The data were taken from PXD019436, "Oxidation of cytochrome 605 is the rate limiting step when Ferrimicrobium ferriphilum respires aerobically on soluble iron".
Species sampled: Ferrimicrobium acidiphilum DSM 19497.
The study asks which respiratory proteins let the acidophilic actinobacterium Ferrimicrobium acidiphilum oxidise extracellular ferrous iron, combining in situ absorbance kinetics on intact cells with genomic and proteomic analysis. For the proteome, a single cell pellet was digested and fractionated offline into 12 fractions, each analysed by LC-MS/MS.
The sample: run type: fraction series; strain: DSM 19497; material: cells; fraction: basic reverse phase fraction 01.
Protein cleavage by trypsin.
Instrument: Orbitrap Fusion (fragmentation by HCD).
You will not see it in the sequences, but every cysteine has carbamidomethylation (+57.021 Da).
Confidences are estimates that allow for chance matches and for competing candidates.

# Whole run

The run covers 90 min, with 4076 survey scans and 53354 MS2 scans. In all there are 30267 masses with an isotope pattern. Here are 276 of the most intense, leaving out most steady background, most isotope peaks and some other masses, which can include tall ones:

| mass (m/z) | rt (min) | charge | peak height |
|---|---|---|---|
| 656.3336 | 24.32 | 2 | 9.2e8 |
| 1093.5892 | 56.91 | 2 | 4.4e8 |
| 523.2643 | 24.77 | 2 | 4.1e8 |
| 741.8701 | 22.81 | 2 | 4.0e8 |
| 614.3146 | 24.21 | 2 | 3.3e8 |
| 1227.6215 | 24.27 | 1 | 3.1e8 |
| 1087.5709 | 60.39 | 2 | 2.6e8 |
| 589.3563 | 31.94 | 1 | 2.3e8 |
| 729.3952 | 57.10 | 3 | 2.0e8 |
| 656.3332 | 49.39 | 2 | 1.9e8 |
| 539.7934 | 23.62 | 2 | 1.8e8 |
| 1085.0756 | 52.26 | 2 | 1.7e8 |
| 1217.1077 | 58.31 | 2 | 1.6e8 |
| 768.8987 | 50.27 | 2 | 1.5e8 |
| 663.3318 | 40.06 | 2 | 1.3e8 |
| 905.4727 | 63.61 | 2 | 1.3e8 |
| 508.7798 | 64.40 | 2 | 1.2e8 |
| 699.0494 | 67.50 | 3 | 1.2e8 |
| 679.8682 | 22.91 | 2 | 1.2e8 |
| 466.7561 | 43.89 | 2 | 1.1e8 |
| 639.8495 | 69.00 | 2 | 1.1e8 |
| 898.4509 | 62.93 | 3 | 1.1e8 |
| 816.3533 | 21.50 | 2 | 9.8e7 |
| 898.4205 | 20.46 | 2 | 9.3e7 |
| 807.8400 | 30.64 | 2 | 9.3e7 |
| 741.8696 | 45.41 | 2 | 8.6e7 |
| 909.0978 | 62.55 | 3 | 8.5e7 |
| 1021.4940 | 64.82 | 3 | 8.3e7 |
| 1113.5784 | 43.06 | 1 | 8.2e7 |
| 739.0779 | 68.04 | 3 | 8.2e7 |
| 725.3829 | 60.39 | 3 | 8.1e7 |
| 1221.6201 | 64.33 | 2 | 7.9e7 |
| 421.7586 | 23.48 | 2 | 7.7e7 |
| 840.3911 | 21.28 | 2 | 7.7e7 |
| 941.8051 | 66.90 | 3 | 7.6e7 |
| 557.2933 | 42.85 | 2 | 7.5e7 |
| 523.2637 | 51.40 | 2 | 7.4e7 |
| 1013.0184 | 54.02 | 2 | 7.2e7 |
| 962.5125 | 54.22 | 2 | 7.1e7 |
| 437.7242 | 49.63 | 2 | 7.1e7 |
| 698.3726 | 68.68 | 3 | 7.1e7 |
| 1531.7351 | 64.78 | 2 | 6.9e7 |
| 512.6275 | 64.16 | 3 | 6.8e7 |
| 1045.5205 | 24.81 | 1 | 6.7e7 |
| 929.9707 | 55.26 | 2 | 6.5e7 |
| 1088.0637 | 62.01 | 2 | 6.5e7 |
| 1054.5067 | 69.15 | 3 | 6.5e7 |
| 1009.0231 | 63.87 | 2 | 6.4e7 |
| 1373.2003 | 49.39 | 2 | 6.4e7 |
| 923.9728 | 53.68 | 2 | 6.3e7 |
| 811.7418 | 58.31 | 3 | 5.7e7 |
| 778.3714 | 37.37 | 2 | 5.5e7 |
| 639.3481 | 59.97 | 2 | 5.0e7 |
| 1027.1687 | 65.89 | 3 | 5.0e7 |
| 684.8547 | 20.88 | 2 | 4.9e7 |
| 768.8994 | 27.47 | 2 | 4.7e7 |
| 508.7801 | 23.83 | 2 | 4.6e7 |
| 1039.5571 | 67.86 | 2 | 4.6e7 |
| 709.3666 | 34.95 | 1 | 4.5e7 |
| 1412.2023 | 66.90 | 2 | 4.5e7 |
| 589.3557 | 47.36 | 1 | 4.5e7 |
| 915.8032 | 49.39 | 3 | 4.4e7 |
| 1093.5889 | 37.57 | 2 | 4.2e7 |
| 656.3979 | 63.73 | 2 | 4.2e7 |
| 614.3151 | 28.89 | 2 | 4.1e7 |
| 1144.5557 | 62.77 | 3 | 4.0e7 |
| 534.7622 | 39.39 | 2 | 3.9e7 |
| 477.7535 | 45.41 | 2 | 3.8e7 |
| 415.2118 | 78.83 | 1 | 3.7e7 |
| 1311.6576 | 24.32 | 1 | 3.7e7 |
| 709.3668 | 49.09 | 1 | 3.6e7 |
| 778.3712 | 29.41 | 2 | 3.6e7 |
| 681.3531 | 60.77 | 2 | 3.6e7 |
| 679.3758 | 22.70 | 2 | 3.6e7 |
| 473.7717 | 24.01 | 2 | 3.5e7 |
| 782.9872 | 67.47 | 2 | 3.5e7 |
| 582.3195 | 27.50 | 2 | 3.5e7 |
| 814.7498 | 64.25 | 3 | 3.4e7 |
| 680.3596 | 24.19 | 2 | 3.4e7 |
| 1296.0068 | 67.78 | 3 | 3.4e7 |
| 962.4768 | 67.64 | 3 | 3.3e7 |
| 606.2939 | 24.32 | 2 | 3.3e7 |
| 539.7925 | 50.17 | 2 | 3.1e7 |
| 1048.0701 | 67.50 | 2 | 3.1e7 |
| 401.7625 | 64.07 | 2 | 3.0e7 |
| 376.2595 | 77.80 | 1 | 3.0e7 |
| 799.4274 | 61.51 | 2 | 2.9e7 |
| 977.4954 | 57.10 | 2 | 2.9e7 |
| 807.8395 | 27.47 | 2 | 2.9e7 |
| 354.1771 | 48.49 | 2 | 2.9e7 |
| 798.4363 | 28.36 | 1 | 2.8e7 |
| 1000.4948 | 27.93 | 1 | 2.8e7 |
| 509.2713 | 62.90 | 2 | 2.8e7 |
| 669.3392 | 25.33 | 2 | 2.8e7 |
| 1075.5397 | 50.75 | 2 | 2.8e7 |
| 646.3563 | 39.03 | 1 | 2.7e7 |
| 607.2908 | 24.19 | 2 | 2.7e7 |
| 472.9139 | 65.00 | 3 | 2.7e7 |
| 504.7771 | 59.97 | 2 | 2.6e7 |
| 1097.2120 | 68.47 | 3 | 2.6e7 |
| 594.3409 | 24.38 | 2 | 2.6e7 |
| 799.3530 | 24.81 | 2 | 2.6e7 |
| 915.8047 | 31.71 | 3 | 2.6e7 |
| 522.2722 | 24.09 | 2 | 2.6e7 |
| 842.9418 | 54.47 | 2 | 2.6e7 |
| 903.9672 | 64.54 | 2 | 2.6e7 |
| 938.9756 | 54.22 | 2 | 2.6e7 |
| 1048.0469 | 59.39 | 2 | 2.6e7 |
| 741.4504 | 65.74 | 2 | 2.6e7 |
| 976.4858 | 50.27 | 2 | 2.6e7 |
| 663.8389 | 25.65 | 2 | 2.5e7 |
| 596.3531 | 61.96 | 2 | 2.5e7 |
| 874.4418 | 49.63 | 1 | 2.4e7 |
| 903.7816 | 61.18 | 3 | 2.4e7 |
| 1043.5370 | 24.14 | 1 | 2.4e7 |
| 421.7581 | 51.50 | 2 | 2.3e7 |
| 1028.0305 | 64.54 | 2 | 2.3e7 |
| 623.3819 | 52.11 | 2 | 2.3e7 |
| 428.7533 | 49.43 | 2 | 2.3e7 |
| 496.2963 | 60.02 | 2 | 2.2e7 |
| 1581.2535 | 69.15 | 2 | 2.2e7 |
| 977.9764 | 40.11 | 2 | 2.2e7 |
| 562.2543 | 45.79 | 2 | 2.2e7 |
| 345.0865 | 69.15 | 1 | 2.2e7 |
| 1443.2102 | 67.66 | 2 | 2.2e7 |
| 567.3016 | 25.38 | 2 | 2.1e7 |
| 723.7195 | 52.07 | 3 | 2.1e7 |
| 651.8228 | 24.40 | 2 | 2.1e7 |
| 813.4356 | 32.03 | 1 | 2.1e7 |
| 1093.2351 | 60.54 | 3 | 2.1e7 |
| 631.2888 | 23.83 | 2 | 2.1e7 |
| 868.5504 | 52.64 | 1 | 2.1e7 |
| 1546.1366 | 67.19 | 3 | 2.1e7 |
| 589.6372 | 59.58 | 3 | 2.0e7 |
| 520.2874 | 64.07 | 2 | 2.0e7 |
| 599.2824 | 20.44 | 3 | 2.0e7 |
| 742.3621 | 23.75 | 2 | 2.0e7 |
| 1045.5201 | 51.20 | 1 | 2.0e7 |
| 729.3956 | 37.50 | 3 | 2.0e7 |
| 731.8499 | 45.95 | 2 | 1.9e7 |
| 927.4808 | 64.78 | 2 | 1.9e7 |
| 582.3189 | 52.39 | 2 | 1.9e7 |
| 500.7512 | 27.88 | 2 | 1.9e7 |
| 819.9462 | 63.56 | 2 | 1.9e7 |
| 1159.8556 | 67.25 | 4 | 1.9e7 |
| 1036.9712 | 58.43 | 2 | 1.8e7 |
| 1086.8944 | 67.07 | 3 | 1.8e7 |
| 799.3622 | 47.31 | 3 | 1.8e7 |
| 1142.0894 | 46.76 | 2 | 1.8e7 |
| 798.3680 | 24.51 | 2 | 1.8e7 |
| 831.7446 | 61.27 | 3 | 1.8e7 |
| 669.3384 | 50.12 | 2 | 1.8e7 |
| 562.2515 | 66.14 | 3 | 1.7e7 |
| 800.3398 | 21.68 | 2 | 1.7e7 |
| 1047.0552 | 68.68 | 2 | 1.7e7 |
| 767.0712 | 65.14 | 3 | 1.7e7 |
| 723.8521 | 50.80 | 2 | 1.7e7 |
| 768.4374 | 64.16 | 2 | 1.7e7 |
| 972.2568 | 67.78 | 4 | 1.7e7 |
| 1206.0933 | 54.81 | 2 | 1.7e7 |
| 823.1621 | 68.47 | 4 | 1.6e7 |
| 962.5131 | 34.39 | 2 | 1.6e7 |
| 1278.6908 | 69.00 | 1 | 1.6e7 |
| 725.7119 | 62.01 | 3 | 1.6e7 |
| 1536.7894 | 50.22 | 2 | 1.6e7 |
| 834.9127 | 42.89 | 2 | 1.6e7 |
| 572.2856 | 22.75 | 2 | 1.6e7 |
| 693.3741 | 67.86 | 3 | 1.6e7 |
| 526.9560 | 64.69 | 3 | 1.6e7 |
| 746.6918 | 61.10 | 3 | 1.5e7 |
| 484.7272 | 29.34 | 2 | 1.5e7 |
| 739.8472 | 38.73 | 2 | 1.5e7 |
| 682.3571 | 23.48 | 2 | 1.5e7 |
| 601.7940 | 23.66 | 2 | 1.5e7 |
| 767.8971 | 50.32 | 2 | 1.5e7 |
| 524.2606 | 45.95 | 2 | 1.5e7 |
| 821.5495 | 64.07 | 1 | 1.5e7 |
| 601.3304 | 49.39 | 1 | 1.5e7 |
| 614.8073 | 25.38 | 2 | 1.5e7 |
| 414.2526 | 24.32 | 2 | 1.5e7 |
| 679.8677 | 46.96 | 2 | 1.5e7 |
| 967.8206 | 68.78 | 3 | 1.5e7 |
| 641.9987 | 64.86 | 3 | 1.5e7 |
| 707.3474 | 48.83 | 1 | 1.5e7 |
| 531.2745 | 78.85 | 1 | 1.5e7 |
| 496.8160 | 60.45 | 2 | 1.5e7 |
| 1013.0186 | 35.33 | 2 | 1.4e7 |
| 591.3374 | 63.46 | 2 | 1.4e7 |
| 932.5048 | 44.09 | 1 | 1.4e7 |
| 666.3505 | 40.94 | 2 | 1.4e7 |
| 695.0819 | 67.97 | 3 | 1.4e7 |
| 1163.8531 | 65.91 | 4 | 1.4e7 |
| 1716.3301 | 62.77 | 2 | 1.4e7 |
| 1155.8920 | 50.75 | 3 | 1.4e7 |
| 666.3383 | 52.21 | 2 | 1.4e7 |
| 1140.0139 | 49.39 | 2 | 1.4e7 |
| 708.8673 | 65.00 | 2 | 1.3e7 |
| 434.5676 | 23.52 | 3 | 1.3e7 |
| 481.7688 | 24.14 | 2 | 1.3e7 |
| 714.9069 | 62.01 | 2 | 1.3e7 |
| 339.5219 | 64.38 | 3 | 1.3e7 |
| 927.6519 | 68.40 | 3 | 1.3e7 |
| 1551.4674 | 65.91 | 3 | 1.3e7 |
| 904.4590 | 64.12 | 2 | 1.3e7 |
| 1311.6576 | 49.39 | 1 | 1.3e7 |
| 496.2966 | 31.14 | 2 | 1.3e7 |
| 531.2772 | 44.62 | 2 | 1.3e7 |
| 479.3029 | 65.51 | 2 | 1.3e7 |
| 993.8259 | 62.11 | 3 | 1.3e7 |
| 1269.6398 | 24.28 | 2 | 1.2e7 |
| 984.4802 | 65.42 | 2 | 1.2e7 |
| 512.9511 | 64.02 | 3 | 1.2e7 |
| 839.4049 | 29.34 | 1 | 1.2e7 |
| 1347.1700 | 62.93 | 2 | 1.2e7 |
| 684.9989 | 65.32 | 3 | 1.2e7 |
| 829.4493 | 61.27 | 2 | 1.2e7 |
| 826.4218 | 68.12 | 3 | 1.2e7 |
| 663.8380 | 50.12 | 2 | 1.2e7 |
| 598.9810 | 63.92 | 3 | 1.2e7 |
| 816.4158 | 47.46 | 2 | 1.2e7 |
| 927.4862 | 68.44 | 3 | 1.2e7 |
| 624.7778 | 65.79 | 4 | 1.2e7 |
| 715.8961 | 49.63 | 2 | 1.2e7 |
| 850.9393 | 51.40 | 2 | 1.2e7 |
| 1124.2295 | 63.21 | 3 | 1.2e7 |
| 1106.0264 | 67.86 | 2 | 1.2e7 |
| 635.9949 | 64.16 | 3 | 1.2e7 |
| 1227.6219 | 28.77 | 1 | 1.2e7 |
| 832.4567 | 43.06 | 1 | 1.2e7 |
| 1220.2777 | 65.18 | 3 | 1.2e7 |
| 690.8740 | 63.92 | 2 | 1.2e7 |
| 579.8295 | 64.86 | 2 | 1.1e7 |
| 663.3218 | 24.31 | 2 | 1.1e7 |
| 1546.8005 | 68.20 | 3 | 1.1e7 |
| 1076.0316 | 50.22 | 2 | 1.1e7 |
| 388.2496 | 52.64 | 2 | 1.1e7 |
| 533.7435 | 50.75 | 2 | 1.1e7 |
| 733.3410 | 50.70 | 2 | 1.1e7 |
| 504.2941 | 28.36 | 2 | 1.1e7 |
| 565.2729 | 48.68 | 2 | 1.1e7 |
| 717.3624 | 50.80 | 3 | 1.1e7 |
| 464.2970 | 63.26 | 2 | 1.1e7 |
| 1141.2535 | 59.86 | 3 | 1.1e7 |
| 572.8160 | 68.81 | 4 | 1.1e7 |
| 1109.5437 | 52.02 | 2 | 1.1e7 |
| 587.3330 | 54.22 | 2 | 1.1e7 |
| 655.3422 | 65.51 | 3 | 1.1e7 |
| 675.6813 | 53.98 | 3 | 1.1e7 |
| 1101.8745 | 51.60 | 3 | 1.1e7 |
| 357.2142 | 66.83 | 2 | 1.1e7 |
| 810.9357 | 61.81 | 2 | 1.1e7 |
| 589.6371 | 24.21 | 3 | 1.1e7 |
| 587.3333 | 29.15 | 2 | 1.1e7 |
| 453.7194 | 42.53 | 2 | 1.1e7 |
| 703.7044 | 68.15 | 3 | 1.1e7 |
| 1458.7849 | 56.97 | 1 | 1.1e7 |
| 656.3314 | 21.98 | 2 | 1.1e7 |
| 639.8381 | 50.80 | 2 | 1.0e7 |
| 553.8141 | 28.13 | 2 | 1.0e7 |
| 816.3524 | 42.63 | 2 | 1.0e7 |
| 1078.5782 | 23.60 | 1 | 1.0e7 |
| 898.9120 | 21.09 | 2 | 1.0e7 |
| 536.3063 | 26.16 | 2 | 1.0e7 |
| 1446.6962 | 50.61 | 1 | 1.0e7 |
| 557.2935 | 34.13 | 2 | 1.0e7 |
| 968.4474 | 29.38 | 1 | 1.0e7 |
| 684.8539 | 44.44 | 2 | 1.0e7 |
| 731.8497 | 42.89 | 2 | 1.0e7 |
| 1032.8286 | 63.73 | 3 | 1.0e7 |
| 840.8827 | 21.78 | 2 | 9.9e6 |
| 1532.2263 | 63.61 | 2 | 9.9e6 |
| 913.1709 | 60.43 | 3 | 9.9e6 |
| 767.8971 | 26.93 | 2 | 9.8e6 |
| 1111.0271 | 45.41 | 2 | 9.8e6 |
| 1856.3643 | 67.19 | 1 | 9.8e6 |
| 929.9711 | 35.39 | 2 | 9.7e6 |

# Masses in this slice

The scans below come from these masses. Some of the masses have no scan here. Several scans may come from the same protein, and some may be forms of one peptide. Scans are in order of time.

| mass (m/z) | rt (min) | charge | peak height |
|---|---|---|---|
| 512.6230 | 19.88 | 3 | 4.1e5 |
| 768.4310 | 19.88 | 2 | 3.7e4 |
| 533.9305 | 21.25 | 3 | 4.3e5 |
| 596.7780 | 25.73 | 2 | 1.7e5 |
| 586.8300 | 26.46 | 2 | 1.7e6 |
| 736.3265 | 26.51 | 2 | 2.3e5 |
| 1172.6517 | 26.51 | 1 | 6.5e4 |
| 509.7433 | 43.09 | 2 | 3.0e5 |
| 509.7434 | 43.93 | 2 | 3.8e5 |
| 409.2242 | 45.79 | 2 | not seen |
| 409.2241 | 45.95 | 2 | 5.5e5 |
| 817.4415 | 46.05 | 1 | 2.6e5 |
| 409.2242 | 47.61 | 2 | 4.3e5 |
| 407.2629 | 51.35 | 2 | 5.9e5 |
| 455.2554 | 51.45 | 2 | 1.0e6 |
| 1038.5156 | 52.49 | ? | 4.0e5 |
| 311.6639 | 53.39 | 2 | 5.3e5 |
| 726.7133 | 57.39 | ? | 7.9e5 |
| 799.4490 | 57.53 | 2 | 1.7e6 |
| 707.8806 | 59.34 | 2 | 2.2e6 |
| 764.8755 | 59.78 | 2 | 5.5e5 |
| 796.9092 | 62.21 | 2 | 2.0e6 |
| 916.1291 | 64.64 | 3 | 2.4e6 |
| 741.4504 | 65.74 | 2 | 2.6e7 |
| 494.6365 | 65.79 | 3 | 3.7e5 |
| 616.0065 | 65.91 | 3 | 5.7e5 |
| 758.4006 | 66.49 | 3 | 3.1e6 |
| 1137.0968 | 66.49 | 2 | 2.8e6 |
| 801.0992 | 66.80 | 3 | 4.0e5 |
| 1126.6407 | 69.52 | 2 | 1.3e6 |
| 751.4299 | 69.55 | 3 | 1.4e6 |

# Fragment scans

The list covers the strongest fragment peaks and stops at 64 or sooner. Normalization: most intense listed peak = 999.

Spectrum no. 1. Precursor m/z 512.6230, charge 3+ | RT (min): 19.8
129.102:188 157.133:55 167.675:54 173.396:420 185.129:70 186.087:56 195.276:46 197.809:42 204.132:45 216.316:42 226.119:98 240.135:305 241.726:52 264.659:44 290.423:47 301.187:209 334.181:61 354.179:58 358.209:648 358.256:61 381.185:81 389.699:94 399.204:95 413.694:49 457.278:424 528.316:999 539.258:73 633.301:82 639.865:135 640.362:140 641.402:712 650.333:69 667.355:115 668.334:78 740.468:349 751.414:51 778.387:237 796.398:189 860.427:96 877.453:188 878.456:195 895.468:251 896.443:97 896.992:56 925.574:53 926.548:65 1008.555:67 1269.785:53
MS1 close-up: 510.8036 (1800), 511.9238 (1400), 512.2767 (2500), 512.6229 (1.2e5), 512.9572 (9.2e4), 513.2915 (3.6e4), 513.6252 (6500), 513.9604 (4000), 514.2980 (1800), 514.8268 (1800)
Call: EKPQQGQVLAVGPGK [99%]
Protein: Co-chaperonin GroES (groS1, A0A0D8FX15)
Peaks accounted for:
mz,ion
129.102,y1-18
157.133,internal LA-28
185.129,internal LA
186.087,internal QG
204.132,y2
226.119,internal PQ
240.135,b2-18
264.659,y6^2
301.187,y3
354.179,internal PQQ
358.209,y4
389.699,b7-18^2
457.278,y5
528.316,y6
539.258,internal PQQGQ
639.865,y13^2
640.362,y13^2+i
641.402,y7
650.333,b6-18
668.334,b6
740.468,y8
778.387,b7-18
796.398,b7
877.453,b8-18
878.456,b8-18+i
895.468,b8
1008.555,b9

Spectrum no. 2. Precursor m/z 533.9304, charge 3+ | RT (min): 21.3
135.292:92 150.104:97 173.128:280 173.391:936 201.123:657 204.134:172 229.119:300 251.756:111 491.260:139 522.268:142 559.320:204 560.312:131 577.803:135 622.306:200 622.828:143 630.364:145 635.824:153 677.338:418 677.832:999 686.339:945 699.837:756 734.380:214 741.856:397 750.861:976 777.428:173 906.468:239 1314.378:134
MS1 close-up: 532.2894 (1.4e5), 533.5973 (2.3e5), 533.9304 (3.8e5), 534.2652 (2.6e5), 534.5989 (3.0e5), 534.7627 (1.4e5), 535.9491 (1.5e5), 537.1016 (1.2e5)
Call: VEQQ[Deamidated]AHEFAGGQLGK [90%]; else VEQ[Deamidated]QAHEFAGGQLGK [5%]
Protein: 3-hydroxybutyryl-CoA dehydrogenase (fadB21, A0A0D8FYK9)
Peaks accounted for under the best match:
mz,ion
201.123,a2
204.134,y2
229.119,b2
522.268,y10^2
559.320,y6
622.306,y12^2
630.364,y7
677.338,y13-18^2
677.832,y13-17^2
686.339,y13^2
741.856,y14-18^2
750.861,y14^2
777.428,y8
906.468,y9

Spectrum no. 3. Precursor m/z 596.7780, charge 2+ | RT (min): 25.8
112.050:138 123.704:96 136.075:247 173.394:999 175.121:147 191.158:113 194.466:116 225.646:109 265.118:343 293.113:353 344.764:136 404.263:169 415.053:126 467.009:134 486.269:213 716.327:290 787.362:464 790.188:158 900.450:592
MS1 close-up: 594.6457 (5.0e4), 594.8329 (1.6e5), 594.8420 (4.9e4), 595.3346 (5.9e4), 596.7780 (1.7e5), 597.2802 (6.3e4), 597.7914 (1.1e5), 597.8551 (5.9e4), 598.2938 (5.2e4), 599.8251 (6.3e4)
Call: YEIADDVPDR [99%]
Protein: 6-phosphogluconolactonase (pgl, A0A0D8FY26)
Peaks accounted for:
mz,ion
136.075,imm(Y)
175.121,y1
265.118,a2
293.113,b2
486.269,y4
716.327,y6
787.362,y7
900.450,y8

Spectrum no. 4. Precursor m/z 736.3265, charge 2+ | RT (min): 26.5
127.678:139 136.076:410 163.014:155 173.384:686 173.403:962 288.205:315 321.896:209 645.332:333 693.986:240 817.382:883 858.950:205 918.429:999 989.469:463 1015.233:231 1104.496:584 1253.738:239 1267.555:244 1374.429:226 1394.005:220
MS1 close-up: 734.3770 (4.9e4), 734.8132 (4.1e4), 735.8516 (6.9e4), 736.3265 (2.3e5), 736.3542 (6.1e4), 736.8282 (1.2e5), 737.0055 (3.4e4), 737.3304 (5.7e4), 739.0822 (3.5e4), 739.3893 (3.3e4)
Call: GFYDATGDGQGDIR [99%]
Protein: maltose alpha-D-glucosyltransferase (treS, A0A0D8FYM6)
Peaks accounted for:
mz,ion
136.076,imm(Y)
288.205,y2
645.332,y6
817.382,y8
918.429,y9
989.469,y10
1104.496,y11
1267.555,y12

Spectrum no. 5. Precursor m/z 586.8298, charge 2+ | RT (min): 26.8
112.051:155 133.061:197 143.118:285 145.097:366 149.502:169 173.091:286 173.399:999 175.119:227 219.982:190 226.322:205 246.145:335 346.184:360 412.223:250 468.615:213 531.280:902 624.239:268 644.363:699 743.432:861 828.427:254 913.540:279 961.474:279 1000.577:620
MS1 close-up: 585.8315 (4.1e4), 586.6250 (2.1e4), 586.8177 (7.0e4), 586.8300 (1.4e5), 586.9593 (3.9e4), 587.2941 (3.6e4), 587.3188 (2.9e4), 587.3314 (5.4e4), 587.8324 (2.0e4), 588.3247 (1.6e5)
Call: TASGLVIPDTAK [90%]
Protein: Co-chaperonin GroES (groS1, A0A0D8FX15)
Peaks accounted for:
mz,ion
145.097,a2
173.091,b2
412.223,b5-18
531.280,y5
644.363,y6
743.432,y7
913.540,y9
1000.577,y10

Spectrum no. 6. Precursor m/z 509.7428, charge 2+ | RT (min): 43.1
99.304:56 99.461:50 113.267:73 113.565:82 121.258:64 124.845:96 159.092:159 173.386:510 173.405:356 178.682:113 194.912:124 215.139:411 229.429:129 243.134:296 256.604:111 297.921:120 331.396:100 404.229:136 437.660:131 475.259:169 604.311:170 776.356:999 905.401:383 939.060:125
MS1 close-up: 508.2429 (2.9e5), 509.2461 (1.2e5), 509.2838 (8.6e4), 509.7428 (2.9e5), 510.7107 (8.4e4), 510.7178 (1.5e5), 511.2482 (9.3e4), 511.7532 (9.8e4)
Call: LEGDEATGAR [99%]
Protein: Chaperonin GroEL (groEL2, A0A0D8FX83)
Peaks accounted for:
mz,ion
215.139,a2
243.134,b2
404.229,y4
475.259,y5
604.311,y6
776.356,y8
905.401,y9

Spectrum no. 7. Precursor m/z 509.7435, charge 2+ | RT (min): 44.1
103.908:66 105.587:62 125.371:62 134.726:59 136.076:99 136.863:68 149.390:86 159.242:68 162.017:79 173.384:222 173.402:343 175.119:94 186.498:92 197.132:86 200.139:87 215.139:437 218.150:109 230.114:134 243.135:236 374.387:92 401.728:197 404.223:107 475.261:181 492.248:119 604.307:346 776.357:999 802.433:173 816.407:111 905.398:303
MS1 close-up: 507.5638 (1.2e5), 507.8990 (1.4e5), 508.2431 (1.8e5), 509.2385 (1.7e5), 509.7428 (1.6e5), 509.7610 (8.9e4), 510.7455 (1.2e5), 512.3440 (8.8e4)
The same precursor as scan 6. The peaks in common include scan 6's b2, y4, y5, y6, y8 and y9.
Call: LEGDEATGAR [99%]
Protein: Chaperonin GroEL (groEL2, A0A0D8FX83)
Peaks accounted for:
mz,ion
175.119,y1
215.139,a2
230.114,internal ATG
243.135,b2
404.223,y4
475.261,y5
604.307,y6
776.357,y8
905.398,y9

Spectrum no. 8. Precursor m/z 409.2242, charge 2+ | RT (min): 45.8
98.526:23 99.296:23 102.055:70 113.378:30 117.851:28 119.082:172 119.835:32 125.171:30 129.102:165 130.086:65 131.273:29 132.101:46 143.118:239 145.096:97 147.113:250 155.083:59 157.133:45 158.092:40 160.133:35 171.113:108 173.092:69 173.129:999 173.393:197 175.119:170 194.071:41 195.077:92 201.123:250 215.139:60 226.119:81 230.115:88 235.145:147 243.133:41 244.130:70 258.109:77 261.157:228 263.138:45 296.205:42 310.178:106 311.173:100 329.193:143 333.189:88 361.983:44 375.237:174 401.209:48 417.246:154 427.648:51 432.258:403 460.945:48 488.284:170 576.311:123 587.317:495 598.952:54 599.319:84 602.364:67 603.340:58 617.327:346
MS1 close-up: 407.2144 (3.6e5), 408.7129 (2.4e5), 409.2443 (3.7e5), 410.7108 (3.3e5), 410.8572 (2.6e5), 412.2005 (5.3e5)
Call: SLEAGVNK [85%]
Protein: Chaperonin GroEL (groEL2, A0A0D8FX83)
Peaks accounted for:
mz,ion
102.055,imm(E)
129.102,y1-18
130.086,y1-17
147.113,y1
173.129,a2
201.123,b2
244.130,y2-17
258.109,internal EAG
261.157,y2
401.209,b4
417.246,y4
488.284,y5
599.319,y6-18
617.327,y6

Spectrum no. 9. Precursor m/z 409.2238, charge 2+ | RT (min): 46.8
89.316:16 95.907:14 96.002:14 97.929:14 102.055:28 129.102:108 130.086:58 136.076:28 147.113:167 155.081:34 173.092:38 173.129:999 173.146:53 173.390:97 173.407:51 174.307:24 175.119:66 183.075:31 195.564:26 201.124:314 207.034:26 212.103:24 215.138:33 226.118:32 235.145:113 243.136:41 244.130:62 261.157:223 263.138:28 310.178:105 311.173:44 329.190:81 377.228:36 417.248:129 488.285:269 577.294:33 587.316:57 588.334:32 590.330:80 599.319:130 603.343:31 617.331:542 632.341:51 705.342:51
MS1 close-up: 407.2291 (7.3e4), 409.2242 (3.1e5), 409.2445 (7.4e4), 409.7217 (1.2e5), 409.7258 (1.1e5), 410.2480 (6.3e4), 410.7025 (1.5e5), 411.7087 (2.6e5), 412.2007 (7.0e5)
The same precursor as scan 8. Recurring here: scan 8's b2, y1, y2, y4, y5 and y6.
Call: SLEAGVNK [90%]
Protein: Chaperonin GroEL (groEL2, A0A0D8FX83)
Peaks accounted for:
mz,ion
102.055,imm(E)
129.102,y1-18
130.086,y1-17
147.113,y1
173.129,a2
201.124,b2
243.136,internal LE
244.130,y2-17
261.157,y2
417.248,y4
488.285,y5
599.319,y6-18
617.331,y6

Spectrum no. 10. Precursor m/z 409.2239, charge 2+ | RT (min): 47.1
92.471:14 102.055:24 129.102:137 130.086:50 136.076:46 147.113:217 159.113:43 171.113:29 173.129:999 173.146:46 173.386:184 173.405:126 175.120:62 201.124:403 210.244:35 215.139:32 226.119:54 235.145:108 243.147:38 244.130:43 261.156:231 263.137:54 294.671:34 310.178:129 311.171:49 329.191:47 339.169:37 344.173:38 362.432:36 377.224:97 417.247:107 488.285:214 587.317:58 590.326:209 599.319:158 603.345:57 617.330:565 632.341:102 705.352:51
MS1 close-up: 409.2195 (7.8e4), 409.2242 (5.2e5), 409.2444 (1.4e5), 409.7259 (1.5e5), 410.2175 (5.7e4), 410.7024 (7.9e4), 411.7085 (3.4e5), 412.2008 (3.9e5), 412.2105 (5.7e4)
The same precursor as scan 9 and at about the same time. The peaks in common include scan 9's b2, y1, y2, y4, y5 and y6.
Call: SLEAGVNK [90%]
Protein: Chaperonin GroEL (groEL2, A0A0D8FX83)
Peaks accounted for:
mz,ion
102.055,imm(E)
129.102,y1-18
130.086,y1-17
147.113,y1
173.129,a2
201.124,b2
243.147,y2-18
244.130,y2-17
261.156,y2
417.247,y4
488.285,y5
599.319,y6-18
617.330,y6

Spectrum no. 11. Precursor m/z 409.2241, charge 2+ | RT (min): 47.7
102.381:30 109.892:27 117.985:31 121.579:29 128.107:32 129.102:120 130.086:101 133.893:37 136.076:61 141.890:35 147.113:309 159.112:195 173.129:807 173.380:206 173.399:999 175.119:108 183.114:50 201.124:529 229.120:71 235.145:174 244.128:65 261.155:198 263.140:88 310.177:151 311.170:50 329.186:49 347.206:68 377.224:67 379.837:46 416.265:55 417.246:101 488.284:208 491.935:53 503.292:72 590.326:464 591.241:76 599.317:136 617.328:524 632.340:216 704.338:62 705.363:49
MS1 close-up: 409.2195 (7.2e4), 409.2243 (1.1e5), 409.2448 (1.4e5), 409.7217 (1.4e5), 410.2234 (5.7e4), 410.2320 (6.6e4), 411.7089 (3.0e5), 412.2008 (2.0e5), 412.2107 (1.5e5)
Same precursor as scan 8, but 2 min later. Shared peaks include that scan's b2, y1, y2, y4, y5 and y6.
Call: SLEAGVNK [90%]
Protein: Chaperonin GroEL (groEL2, A0A0D8FX83)
Peaks accounted for:
mz,ion
129.102,y1-18
130.086,y1-17
147.113,y1
173.129,a2
183.114,b2-18
201.124,b2
244.128,y2-17
261.155,y2
417.246,y4
488.284,y5
599.317,y6-18
617.328,y6

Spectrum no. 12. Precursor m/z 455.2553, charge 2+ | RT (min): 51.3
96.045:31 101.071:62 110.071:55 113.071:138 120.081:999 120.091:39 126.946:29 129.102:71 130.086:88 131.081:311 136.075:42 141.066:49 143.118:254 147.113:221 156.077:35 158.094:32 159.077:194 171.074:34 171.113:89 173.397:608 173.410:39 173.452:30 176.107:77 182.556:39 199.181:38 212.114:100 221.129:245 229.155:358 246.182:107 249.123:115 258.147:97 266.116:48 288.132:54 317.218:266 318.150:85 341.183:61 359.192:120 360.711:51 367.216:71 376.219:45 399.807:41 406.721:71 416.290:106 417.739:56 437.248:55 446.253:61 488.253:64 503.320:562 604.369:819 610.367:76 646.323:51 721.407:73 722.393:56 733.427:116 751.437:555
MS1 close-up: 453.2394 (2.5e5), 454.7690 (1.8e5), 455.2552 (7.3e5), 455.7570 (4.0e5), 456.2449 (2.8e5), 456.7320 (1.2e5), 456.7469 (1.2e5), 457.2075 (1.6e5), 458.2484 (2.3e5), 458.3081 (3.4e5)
Call: GTFTSVAVK [99%]
Protein: Chaperonin GroEL (groEL2, A0A0D8FX83)
Peaks accounted for:
mz,ion
120.081,imm(F)
129.102,y1-18
130.086,y1-17
131.081,a2
141.066,b2-18
143.118,internal VA-28
147.113,y1
159.077,b2
171.113,internal VA
221.129,internal TF-28
229.155,y2-17
246.182,y2
249.123,internal TF
258.147,internal SVA
288.132,b3-18
317.218,y3
359.192,internal TSVA
367.216,y7-18^2
376.219,y7^2
416.290,y4
417.739,y8-18^2
446.253,precursor-18^2
503.320,y5
604.369,y6
646.323,b7-18
733.427,y7-18
751.437,y7

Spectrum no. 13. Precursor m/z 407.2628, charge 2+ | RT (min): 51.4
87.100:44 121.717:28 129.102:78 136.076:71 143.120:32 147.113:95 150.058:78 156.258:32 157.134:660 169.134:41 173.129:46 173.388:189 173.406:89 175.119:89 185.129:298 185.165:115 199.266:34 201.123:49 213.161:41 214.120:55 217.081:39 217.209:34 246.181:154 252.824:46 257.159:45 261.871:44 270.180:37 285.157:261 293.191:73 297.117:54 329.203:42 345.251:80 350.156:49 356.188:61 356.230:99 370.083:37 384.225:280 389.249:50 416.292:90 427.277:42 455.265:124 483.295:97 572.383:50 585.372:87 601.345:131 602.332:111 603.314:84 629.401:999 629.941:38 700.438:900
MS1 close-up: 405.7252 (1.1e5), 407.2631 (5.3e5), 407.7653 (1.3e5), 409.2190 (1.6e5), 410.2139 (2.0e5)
Call: LAGGVAVVK [99%]
Protein: Chaperonin GroEL (groEL2, A0A0D8FX83)
Peaks accounted for:
mz,ion
129.102,y1-18
147.113,y1
157.134,a2
185.129,b2
214.120,internal GGV
246.181,y2
270.180,internal VAV
285.157,internal AGGV
345.251,y3
416.292,y4
572.383,y6
629.401,y7
700.438,y8

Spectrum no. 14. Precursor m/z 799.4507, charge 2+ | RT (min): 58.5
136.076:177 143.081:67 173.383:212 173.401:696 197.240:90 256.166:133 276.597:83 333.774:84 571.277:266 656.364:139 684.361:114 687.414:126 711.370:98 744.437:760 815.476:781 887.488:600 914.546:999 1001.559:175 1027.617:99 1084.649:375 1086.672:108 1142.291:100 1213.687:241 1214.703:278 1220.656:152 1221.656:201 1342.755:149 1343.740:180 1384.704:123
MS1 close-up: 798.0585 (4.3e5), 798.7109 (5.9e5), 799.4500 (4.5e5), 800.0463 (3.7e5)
Call: AAIEEGIVAGGGTALLR [99%]
Protein: Chaperonin GroEL (groEL2, A0A0D8FX83)
Peaks accounted for:
mz,ion
143.081,b2
256.166,b3
571.277,b6
656.364,a7
684.361,b7
687.414,y7
744.437,y8
815.476,y9
914.546,y10
1027.617,y11
1084.649,y12
1213.687,y13
1342.755,y14

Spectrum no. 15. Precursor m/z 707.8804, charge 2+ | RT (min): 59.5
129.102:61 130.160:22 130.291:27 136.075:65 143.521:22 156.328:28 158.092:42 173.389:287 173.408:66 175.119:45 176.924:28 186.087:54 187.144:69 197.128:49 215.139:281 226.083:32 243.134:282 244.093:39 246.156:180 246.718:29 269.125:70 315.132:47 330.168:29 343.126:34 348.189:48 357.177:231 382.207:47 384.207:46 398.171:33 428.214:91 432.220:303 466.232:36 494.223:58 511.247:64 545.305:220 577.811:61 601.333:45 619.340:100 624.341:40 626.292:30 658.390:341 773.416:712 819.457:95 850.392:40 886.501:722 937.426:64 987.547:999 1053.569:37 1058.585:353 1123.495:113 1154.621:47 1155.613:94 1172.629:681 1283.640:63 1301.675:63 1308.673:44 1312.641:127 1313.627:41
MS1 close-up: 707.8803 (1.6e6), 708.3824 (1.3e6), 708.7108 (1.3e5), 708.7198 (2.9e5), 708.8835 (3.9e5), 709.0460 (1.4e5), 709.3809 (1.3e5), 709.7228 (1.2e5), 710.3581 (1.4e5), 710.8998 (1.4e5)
Call: LENATLDLLGEAR [99%]
Protein: Chaperonin GroEL (groEL2, A0A0D8FX83)
Peaks accounted for:
mz,ion
158.092,y1-17
175.119,y1
186.087,internal NA
215.139,a2
226.083,internal EN-18
243.134,b2
244.093,internal EN
246.156,y2
315.132,internal ENA
330.168,internal TLD
357.177,b3
428.214,b4
432.220,y4
511.247,b5-18
545.305,y5
577.811,y11-18^2
624.341,b6-18
658.390,y6
773.416,y7
886.501,y8
987.547,y9
1058.585,y10
1154.621,y11-18
1172.629,y11
1301.675,y12
Likely co-fragmented peptide: TLPVIYQPSAAYSISAISNK, charge 3, m/z 708.38; its peaks: y3 348.189, y6 619.340, y8 819.457, y13 1308.673

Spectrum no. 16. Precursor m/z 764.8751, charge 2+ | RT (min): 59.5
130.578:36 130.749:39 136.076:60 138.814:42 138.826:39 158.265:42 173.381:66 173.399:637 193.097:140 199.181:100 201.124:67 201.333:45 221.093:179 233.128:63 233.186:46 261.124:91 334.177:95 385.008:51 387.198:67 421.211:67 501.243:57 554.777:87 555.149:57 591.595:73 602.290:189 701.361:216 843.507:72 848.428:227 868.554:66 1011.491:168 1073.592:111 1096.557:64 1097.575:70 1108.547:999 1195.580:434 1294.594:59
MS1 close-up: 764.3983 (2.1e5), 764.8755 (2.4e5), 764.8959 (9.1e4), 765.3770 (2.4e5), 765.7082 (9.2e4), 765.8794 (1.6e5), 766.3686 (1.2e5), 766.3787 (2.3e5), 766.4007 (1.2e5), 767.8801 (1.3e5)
Call: GYLSPYFVTNPDR [99%]
Protein: Chaperonin GroEL (groEL2, A0A0D8FX83)
Peaks accounted for:
mz,ion
136.076,imm(Y)
193.097,a2
201.124,internal LS
221.093,b2
233.128,internal PY-28
261.124,internal PY
334.177,b3
387.198,y3
421.211,b4
501.243,y4
554.777,y9^2
602.290,y5
701.361,y6
848.428,y7
1011.491,y8
1108.547,y9
1195.580,y10

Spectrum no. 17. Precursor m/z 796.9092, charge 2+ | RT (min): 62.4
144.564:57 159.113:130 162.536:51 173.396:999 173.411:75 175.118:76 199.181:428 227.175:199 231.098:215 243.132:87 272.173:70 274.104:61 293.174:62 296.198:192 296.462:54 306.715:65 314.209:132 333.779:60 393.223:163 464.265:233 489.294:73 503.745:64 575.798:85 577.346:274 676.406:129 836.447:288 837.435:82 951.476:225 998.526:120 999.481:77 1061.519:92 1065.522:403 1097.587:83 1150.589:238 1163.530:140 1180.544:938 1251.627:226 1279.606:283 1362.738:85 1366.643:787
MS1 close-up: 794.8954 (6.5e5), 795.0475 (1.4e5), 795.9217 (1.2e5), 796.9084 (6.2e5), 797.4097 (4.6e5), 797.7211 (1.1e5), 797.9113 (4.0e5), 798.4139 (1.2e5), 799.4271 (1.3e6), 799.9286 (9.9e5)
Call: LLSVDNDCVLAFAR [99%]
Protein: maltose alpha-D-glucosyltransferase (treS, A0A0D8FYM6)
Peaks accounted for:
mz,ion
175.118,y1
199.181,a2
227.175,b2
296.198,b3-18
314.209,b3
393.223,y3
464.265,y4
577.346,y5
676.406,y6
836.447,y7
951.476,y8
1065.522,y9
1163.530,y10-17
1180.544,y10
1279.606,y11
1366.643,y12

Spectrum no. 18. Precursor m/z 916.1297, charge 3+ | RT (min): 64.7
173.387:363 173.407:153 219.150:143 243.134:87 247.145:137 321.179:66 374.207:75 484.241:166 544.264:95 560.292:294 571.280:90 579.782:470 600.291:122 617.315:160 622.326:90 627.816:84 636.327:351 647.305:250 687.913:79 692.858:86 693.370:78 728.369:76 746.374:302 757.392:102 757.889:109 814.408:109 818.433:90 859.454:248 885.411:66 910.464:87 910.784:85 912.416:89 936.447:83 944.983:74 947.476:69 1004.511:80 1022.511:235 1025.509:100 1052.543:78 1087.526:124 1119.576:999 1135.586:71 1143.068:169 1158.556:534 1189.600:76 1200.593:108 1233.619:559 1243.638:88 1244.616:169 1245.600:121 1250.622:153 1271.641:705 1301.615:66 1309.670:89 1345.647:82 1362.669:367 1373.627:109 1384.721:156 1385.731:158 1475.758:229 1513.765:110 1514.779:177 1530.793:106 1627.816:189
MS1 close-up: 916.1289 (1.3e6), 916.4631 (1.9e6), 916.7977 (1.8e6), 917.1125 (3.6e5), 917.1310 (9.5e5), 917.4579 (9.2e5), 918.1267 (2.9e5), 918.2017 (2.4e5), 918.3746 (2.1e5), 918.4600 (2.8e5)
Call: FVTNPDRQEAILENPYIVYYSSK [99%]
Protein: Chaperonin GroEL (groEL2, A0A0D8FX83)
Peaks accounted for:
mz,ion
219.150,a2
243.134,internal LE
247.145,b2
321.179,y3
374.207,internal PYI
484.241,y4
544.264,b9^2
560.292,y9^2
579.782,b10^2
617.315,y10^2
627.816,b11-17^2
636.327,b11^2
647.305,y5
692.858,b12^2
728.369,y6-18
746.374,y6
757.392,b13^2
757.889,b13^2+i
814.408,b14^2
859.454,y7
910.464,precursor-17^3
1004.511,y8-18
1022.511,y8
1087.526,b9
1119.576,y9
1143.068,y19^2
1158.556,b10
1233.619,y10
1243.638,a11
1250.622,y21^2
1271.641,b11
1345.647,y11-17
1362.669,y11
1384.721,b12
1385.731,b12+i
1475.758,y12
1513.765,b13
1514.779,b13+i
1627.816,b14

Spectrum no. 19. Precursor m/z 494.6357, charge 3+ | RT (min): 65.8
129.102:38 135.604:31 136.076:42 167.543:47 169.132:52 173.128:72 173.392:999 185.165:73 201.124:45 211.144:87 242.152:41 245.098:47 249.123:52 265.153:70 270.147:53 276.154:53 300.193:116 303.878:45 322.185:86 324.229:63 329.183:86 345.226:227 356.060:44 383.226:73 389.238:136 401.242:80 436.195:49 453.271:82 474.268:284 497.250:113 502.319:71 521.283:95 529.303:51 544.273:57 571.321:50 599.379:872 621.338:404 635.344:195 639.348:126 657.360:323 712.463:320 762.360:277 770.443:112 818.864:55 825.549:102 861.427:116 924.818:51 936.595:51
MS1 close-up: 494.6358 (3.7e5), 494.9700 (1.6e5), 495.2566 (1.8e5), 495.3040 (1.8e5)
Call: ISSIQQLLPLLEK [99%]
Protein: Chaperonin GroEL (groEL2, A0A0D8FX83)
Peaks accounted for:
mz,ion
129.102,y1-18
173.128,a2
201.124,b2
211.144,internal LP
242.152,internal IQ
270.147,b3-18
276.154,y2
300.193,y5^2
324.229,internal LLP
329.183,internal SIQ
383.226,b4-18
389.238,y3
401.242,b4
453.271,internal PLLE
529.303,b5
599.379,y5
639.348,b6-18
657.360,b6
712.463,y6
770.443,b7
825.549,y7

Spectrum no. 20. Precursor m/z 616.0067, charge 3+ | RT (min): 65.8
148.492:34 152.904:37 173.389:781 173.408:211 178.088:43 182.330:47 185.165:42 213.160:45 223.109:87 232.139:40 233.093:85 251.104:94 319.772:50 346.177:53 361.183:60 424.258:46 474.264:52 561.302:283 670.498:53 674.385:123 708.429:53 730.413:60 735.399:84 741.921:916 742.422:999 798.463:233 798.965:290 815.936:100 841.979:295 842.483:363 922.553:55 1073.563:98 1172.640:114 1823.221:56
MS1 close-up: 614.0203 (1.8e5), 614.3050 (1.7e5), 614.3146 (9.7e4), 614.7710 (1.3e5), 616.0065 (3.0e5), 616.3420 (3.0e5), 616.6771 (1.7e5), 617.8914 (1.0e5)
Call: YSLPIRVDEVLSIEGR [99%]
Protein: Acyl-coenzyme A thioesterase THEM4 (FEAC_08760, A0A0D8FYJ2)
Peaks accounted for:
mz,ion
185.165,internal VL-28
213.160,internal VL
223.109,a2
232.139,y2
233.093,b2-18
251.104,b2
346.177,b3-18
361.183,y3
474.264,y4
561.302,y5
674.385,y6
741.921,y13^2
742.422,y13^2+i
798.463,y14^2
798.965,y14^2+i
841.979,y15^2
842.483,y15^2+i
1073.563,b9
1172.640,b10

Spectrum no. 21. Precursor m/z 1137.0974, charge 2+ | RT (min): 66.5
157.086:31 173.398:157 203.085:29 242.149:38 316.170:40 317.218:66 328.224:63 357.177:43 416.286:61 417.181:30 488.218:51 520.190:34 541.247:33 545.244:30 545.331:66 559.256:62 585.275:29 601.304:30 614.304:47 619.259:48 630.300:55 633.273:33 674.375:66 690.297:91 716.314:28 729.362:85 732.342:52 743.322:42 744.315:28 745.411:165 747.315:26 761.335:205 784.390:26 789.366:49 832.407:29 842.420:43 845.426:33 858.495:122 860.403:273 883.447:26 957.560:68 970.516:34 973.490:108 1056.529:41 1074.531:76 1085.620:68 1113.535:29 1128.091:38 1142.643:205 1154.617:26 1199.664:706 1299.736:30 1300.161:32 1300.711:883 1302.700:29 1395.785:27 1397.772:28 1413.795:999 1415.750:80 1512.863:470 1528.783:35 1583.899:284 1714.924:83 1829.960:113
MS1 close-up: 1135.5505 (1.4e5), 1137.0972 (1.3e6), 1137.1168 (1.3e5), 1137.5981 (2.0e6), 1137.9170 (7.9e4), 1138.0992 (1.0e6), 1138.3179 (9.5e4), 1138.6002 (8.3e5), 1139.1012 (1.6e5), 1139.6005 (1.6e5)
Call: AMLQDMAVLTGGQVIAEEVGLK [99%]
Protein: Chaperonin GroEL (groEL2, A0A0D8FX83)
Peaks accounted for:
mz,ion
203.085,b2
242.149,internal LQ
316.170,b3
317.218,y3
357.177,internal LQD
416.286,y4
417.181,internal DMAV
488.218,internal MLQD
541.247,b5-18
545.331,y5
559.256,b5
674.375,y6
690.297,b6
743.322,b7-18
744.315,b7-17
745.411,y7
761.335,b7
832.407,a8
858.495,y8
860.403,b8
957.560,y9
970.516,y19-18^2
973.490,b9
1056.529,b10-18
1074.531,b10
1085.620,y10
1113.535,b11-18
1128.091,precursor-18^2
1142.643,y11
1199.664,y12
1300.711,y13
1395.785,y14-18
1413.795,y14
1512.863,y15
1528.783,b15
1583.899,y16
1714.924,y17
1829.960,y18

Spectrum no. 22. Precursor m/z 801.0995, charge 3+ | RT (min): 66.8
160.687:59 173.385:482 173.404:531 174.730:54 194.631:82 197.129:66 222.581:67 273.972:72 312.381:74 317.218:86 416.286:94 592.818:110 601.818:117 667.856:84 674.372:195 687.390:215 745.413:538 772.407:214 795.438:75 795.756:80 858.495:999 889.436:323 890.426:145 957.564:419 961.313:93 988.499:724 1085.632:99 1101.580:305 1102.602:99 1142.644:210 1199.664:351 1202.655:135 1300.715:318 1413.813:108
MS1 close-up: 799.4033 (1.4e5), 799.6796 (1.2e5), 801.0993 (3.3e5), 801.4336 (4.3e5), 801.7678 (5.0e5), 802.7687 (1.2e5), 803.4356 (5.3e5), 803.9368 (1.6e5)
Compared with scan 21, this peptide measures about 128.10 Da heavier. The peaks in common include scan 21's y7, y8, y9, y10, y11, y12, y13 and y14. Shifted by that mass: scan 21's b7 to 889.436 (b8 here), b8 to 988.499 (b9 here), b9 to 1101.580 (b10 here).
Call: KAMLQDMAVLTGGQVIAEEVGLK [99%]
Protein: Chaperonin GroEL (groEL2, A0A0D8FX83)
Peaks accounted for:
mz,ion
317.218,y3
416.286,y4
592.818,b11-18^2
601.818,b11^2
674.372,y6
745.413,y7
772.407,b15^2
858.495,y8
889.436,b8
957.564,y9
988.499,b9
1085.632,y10
1101.580,b10
1142.644,y11
1199.664,y12
1300.715,y13
1413.813,y14

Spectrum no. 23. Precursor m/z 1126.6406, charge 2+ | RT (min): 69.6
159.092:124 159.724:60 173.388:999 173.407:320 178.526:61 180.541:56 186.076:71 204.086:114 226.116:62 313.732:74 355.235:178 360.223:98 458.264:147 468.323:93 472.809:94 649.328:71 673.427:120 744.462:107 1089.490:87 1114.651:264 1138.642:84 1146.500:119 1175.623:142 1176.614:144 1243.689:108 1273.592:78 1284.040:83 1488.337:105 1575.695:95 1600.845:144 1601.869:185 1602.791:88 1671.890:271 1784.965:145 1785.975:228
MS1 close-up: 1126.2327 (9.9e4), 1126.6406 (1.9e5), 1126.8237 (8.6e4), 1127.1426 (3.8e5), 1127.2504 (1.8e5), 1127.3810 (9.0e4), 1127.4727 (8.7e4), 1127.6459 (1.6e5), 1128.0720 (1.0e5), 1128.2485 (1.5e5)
Call: QLLIIAEDLEGEALATLVVNK [90%]
Protein: Chaperonin GroEL (groEL2, A0A0D8FX83)
Peaks accounted for:
mz,ion
355.235,b3
360.223,y3
468.323,b4
673.427,y6
744.462,y7
1114.651,y11
1138.642,b10
1243.689,y12
1600.845,y15
1671.890,y16
1784.965,y17
1785.975,y17+i

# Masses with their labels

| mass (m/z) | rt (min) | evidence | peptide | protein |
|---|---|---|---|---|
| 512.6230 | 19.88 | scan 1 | EKPQQGQVLAVGPGK | groS1 |
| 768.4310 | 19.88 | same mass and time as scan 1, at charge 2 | EKPQQGQVLAVGPGK | groS1 |
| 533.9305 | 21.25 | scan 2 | VEQQ[Deamidated]AHEFAGGQLGK (site uncertain) | fadB21 |
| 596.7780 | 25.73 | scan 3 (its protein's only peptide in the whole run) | YEIADDVPDR | pgl (rests on one peptide) |
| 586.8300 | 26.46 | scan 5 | TASGLVIPDTAK | groS1 |
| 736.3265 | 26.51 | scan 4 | GFYDATGDGQGDIR | treS |
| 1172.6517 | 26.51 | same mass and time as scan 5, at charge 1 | TASGLVIPDTAK | groS1 |
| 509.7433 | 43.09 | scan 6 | LEGDEATGAR | groEL2 |
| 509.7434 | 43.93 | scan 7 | LEGDEATGAR | groEL2 |
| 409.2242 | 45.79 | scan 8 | SLEAGVNK | groEL2 |
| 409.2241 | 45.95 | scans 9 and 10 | SLEAGVNK | groEL2 |
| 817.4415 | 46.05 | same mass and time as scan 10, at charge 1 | SLEAGVNK | groEL2 |
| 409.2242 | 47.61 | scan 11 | SLEAGVNK | groEL2 |
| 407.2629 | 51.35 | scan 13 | LAGGVAVVK | groEL2 |
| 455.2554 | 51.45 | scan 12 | GTFTSVAVK | groEL2 |
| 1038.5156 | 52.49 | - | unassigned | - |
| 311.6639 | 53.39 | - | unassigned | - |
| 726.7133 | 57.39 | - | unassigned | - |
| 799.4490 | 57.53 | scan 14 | AAIEEGIVAGGGTALLR | groEL2 |
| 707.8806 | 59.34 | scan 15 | LENATLDLLGEAR | groEL2 |
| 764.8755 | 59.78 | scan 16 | GYLSPYFVTNPDR | groEL2 |
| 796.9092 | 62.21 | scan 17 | LLSVDNDCVLAFAR | treS |
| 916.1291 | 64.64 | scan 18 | FVTNPDRQEAILENPYIVYYSSK | groEL2 |
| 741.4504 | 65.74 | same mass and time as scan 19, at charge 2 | ISSIQQLLPLLEK | groEL2 |
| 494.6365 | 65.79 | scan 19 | ISSIQQLLPLLEK | groEL2 |
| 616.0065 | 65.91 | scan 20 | YSLPIRVDEVLSIEGR | Acyl-coenzyme A thioesterase THEM4 (A0A0D8FYJ2) |
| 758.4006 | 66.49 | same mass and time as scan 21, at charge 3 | AMLQDMAVLTGGQVIAEEVGLK | groEL2 |
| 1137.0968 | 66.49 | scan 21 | AMLQDMAVLTGGQVIAEEVGLK | groEL2 |
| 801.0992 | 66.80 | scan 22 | KAMLQDMAVLTGGQVIAEEVGLK | groEL2 |
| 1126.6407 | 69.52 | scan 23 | QLLIIAEDLEGEALATLVVNK | groEL2 |
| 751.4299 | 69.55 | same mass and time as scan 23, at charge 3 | QLLIIAEDLEGEALATLVVNK | groEL2 |

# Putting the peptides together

- Scans 1 and 5: 2 peptides of Co-chaperonin GroES (groS1, A0A0D8FX15). These scans cover residues 21-47 of its 97 residues.
- Scans 4 and 17: 2 peptides of maltose alpha-D-glucosyltransferase (treS, A0A0D8FYM6). These scans cover residues 30-43 and 475-488 of its 557 residues.
- Scans 6, 7, 8, 9, 10, 11, 12, 13, 14, 15, 16, 18, 19, 21, 22 and 23: 12 peptides of Chaperonin GroEL (groEL2, A0A0D8FX83). These scans cover residues 14-21, 196-237, 244-264, 267-275, 284-319, 370-378, 403-419 and 431-440 of its 550 residues.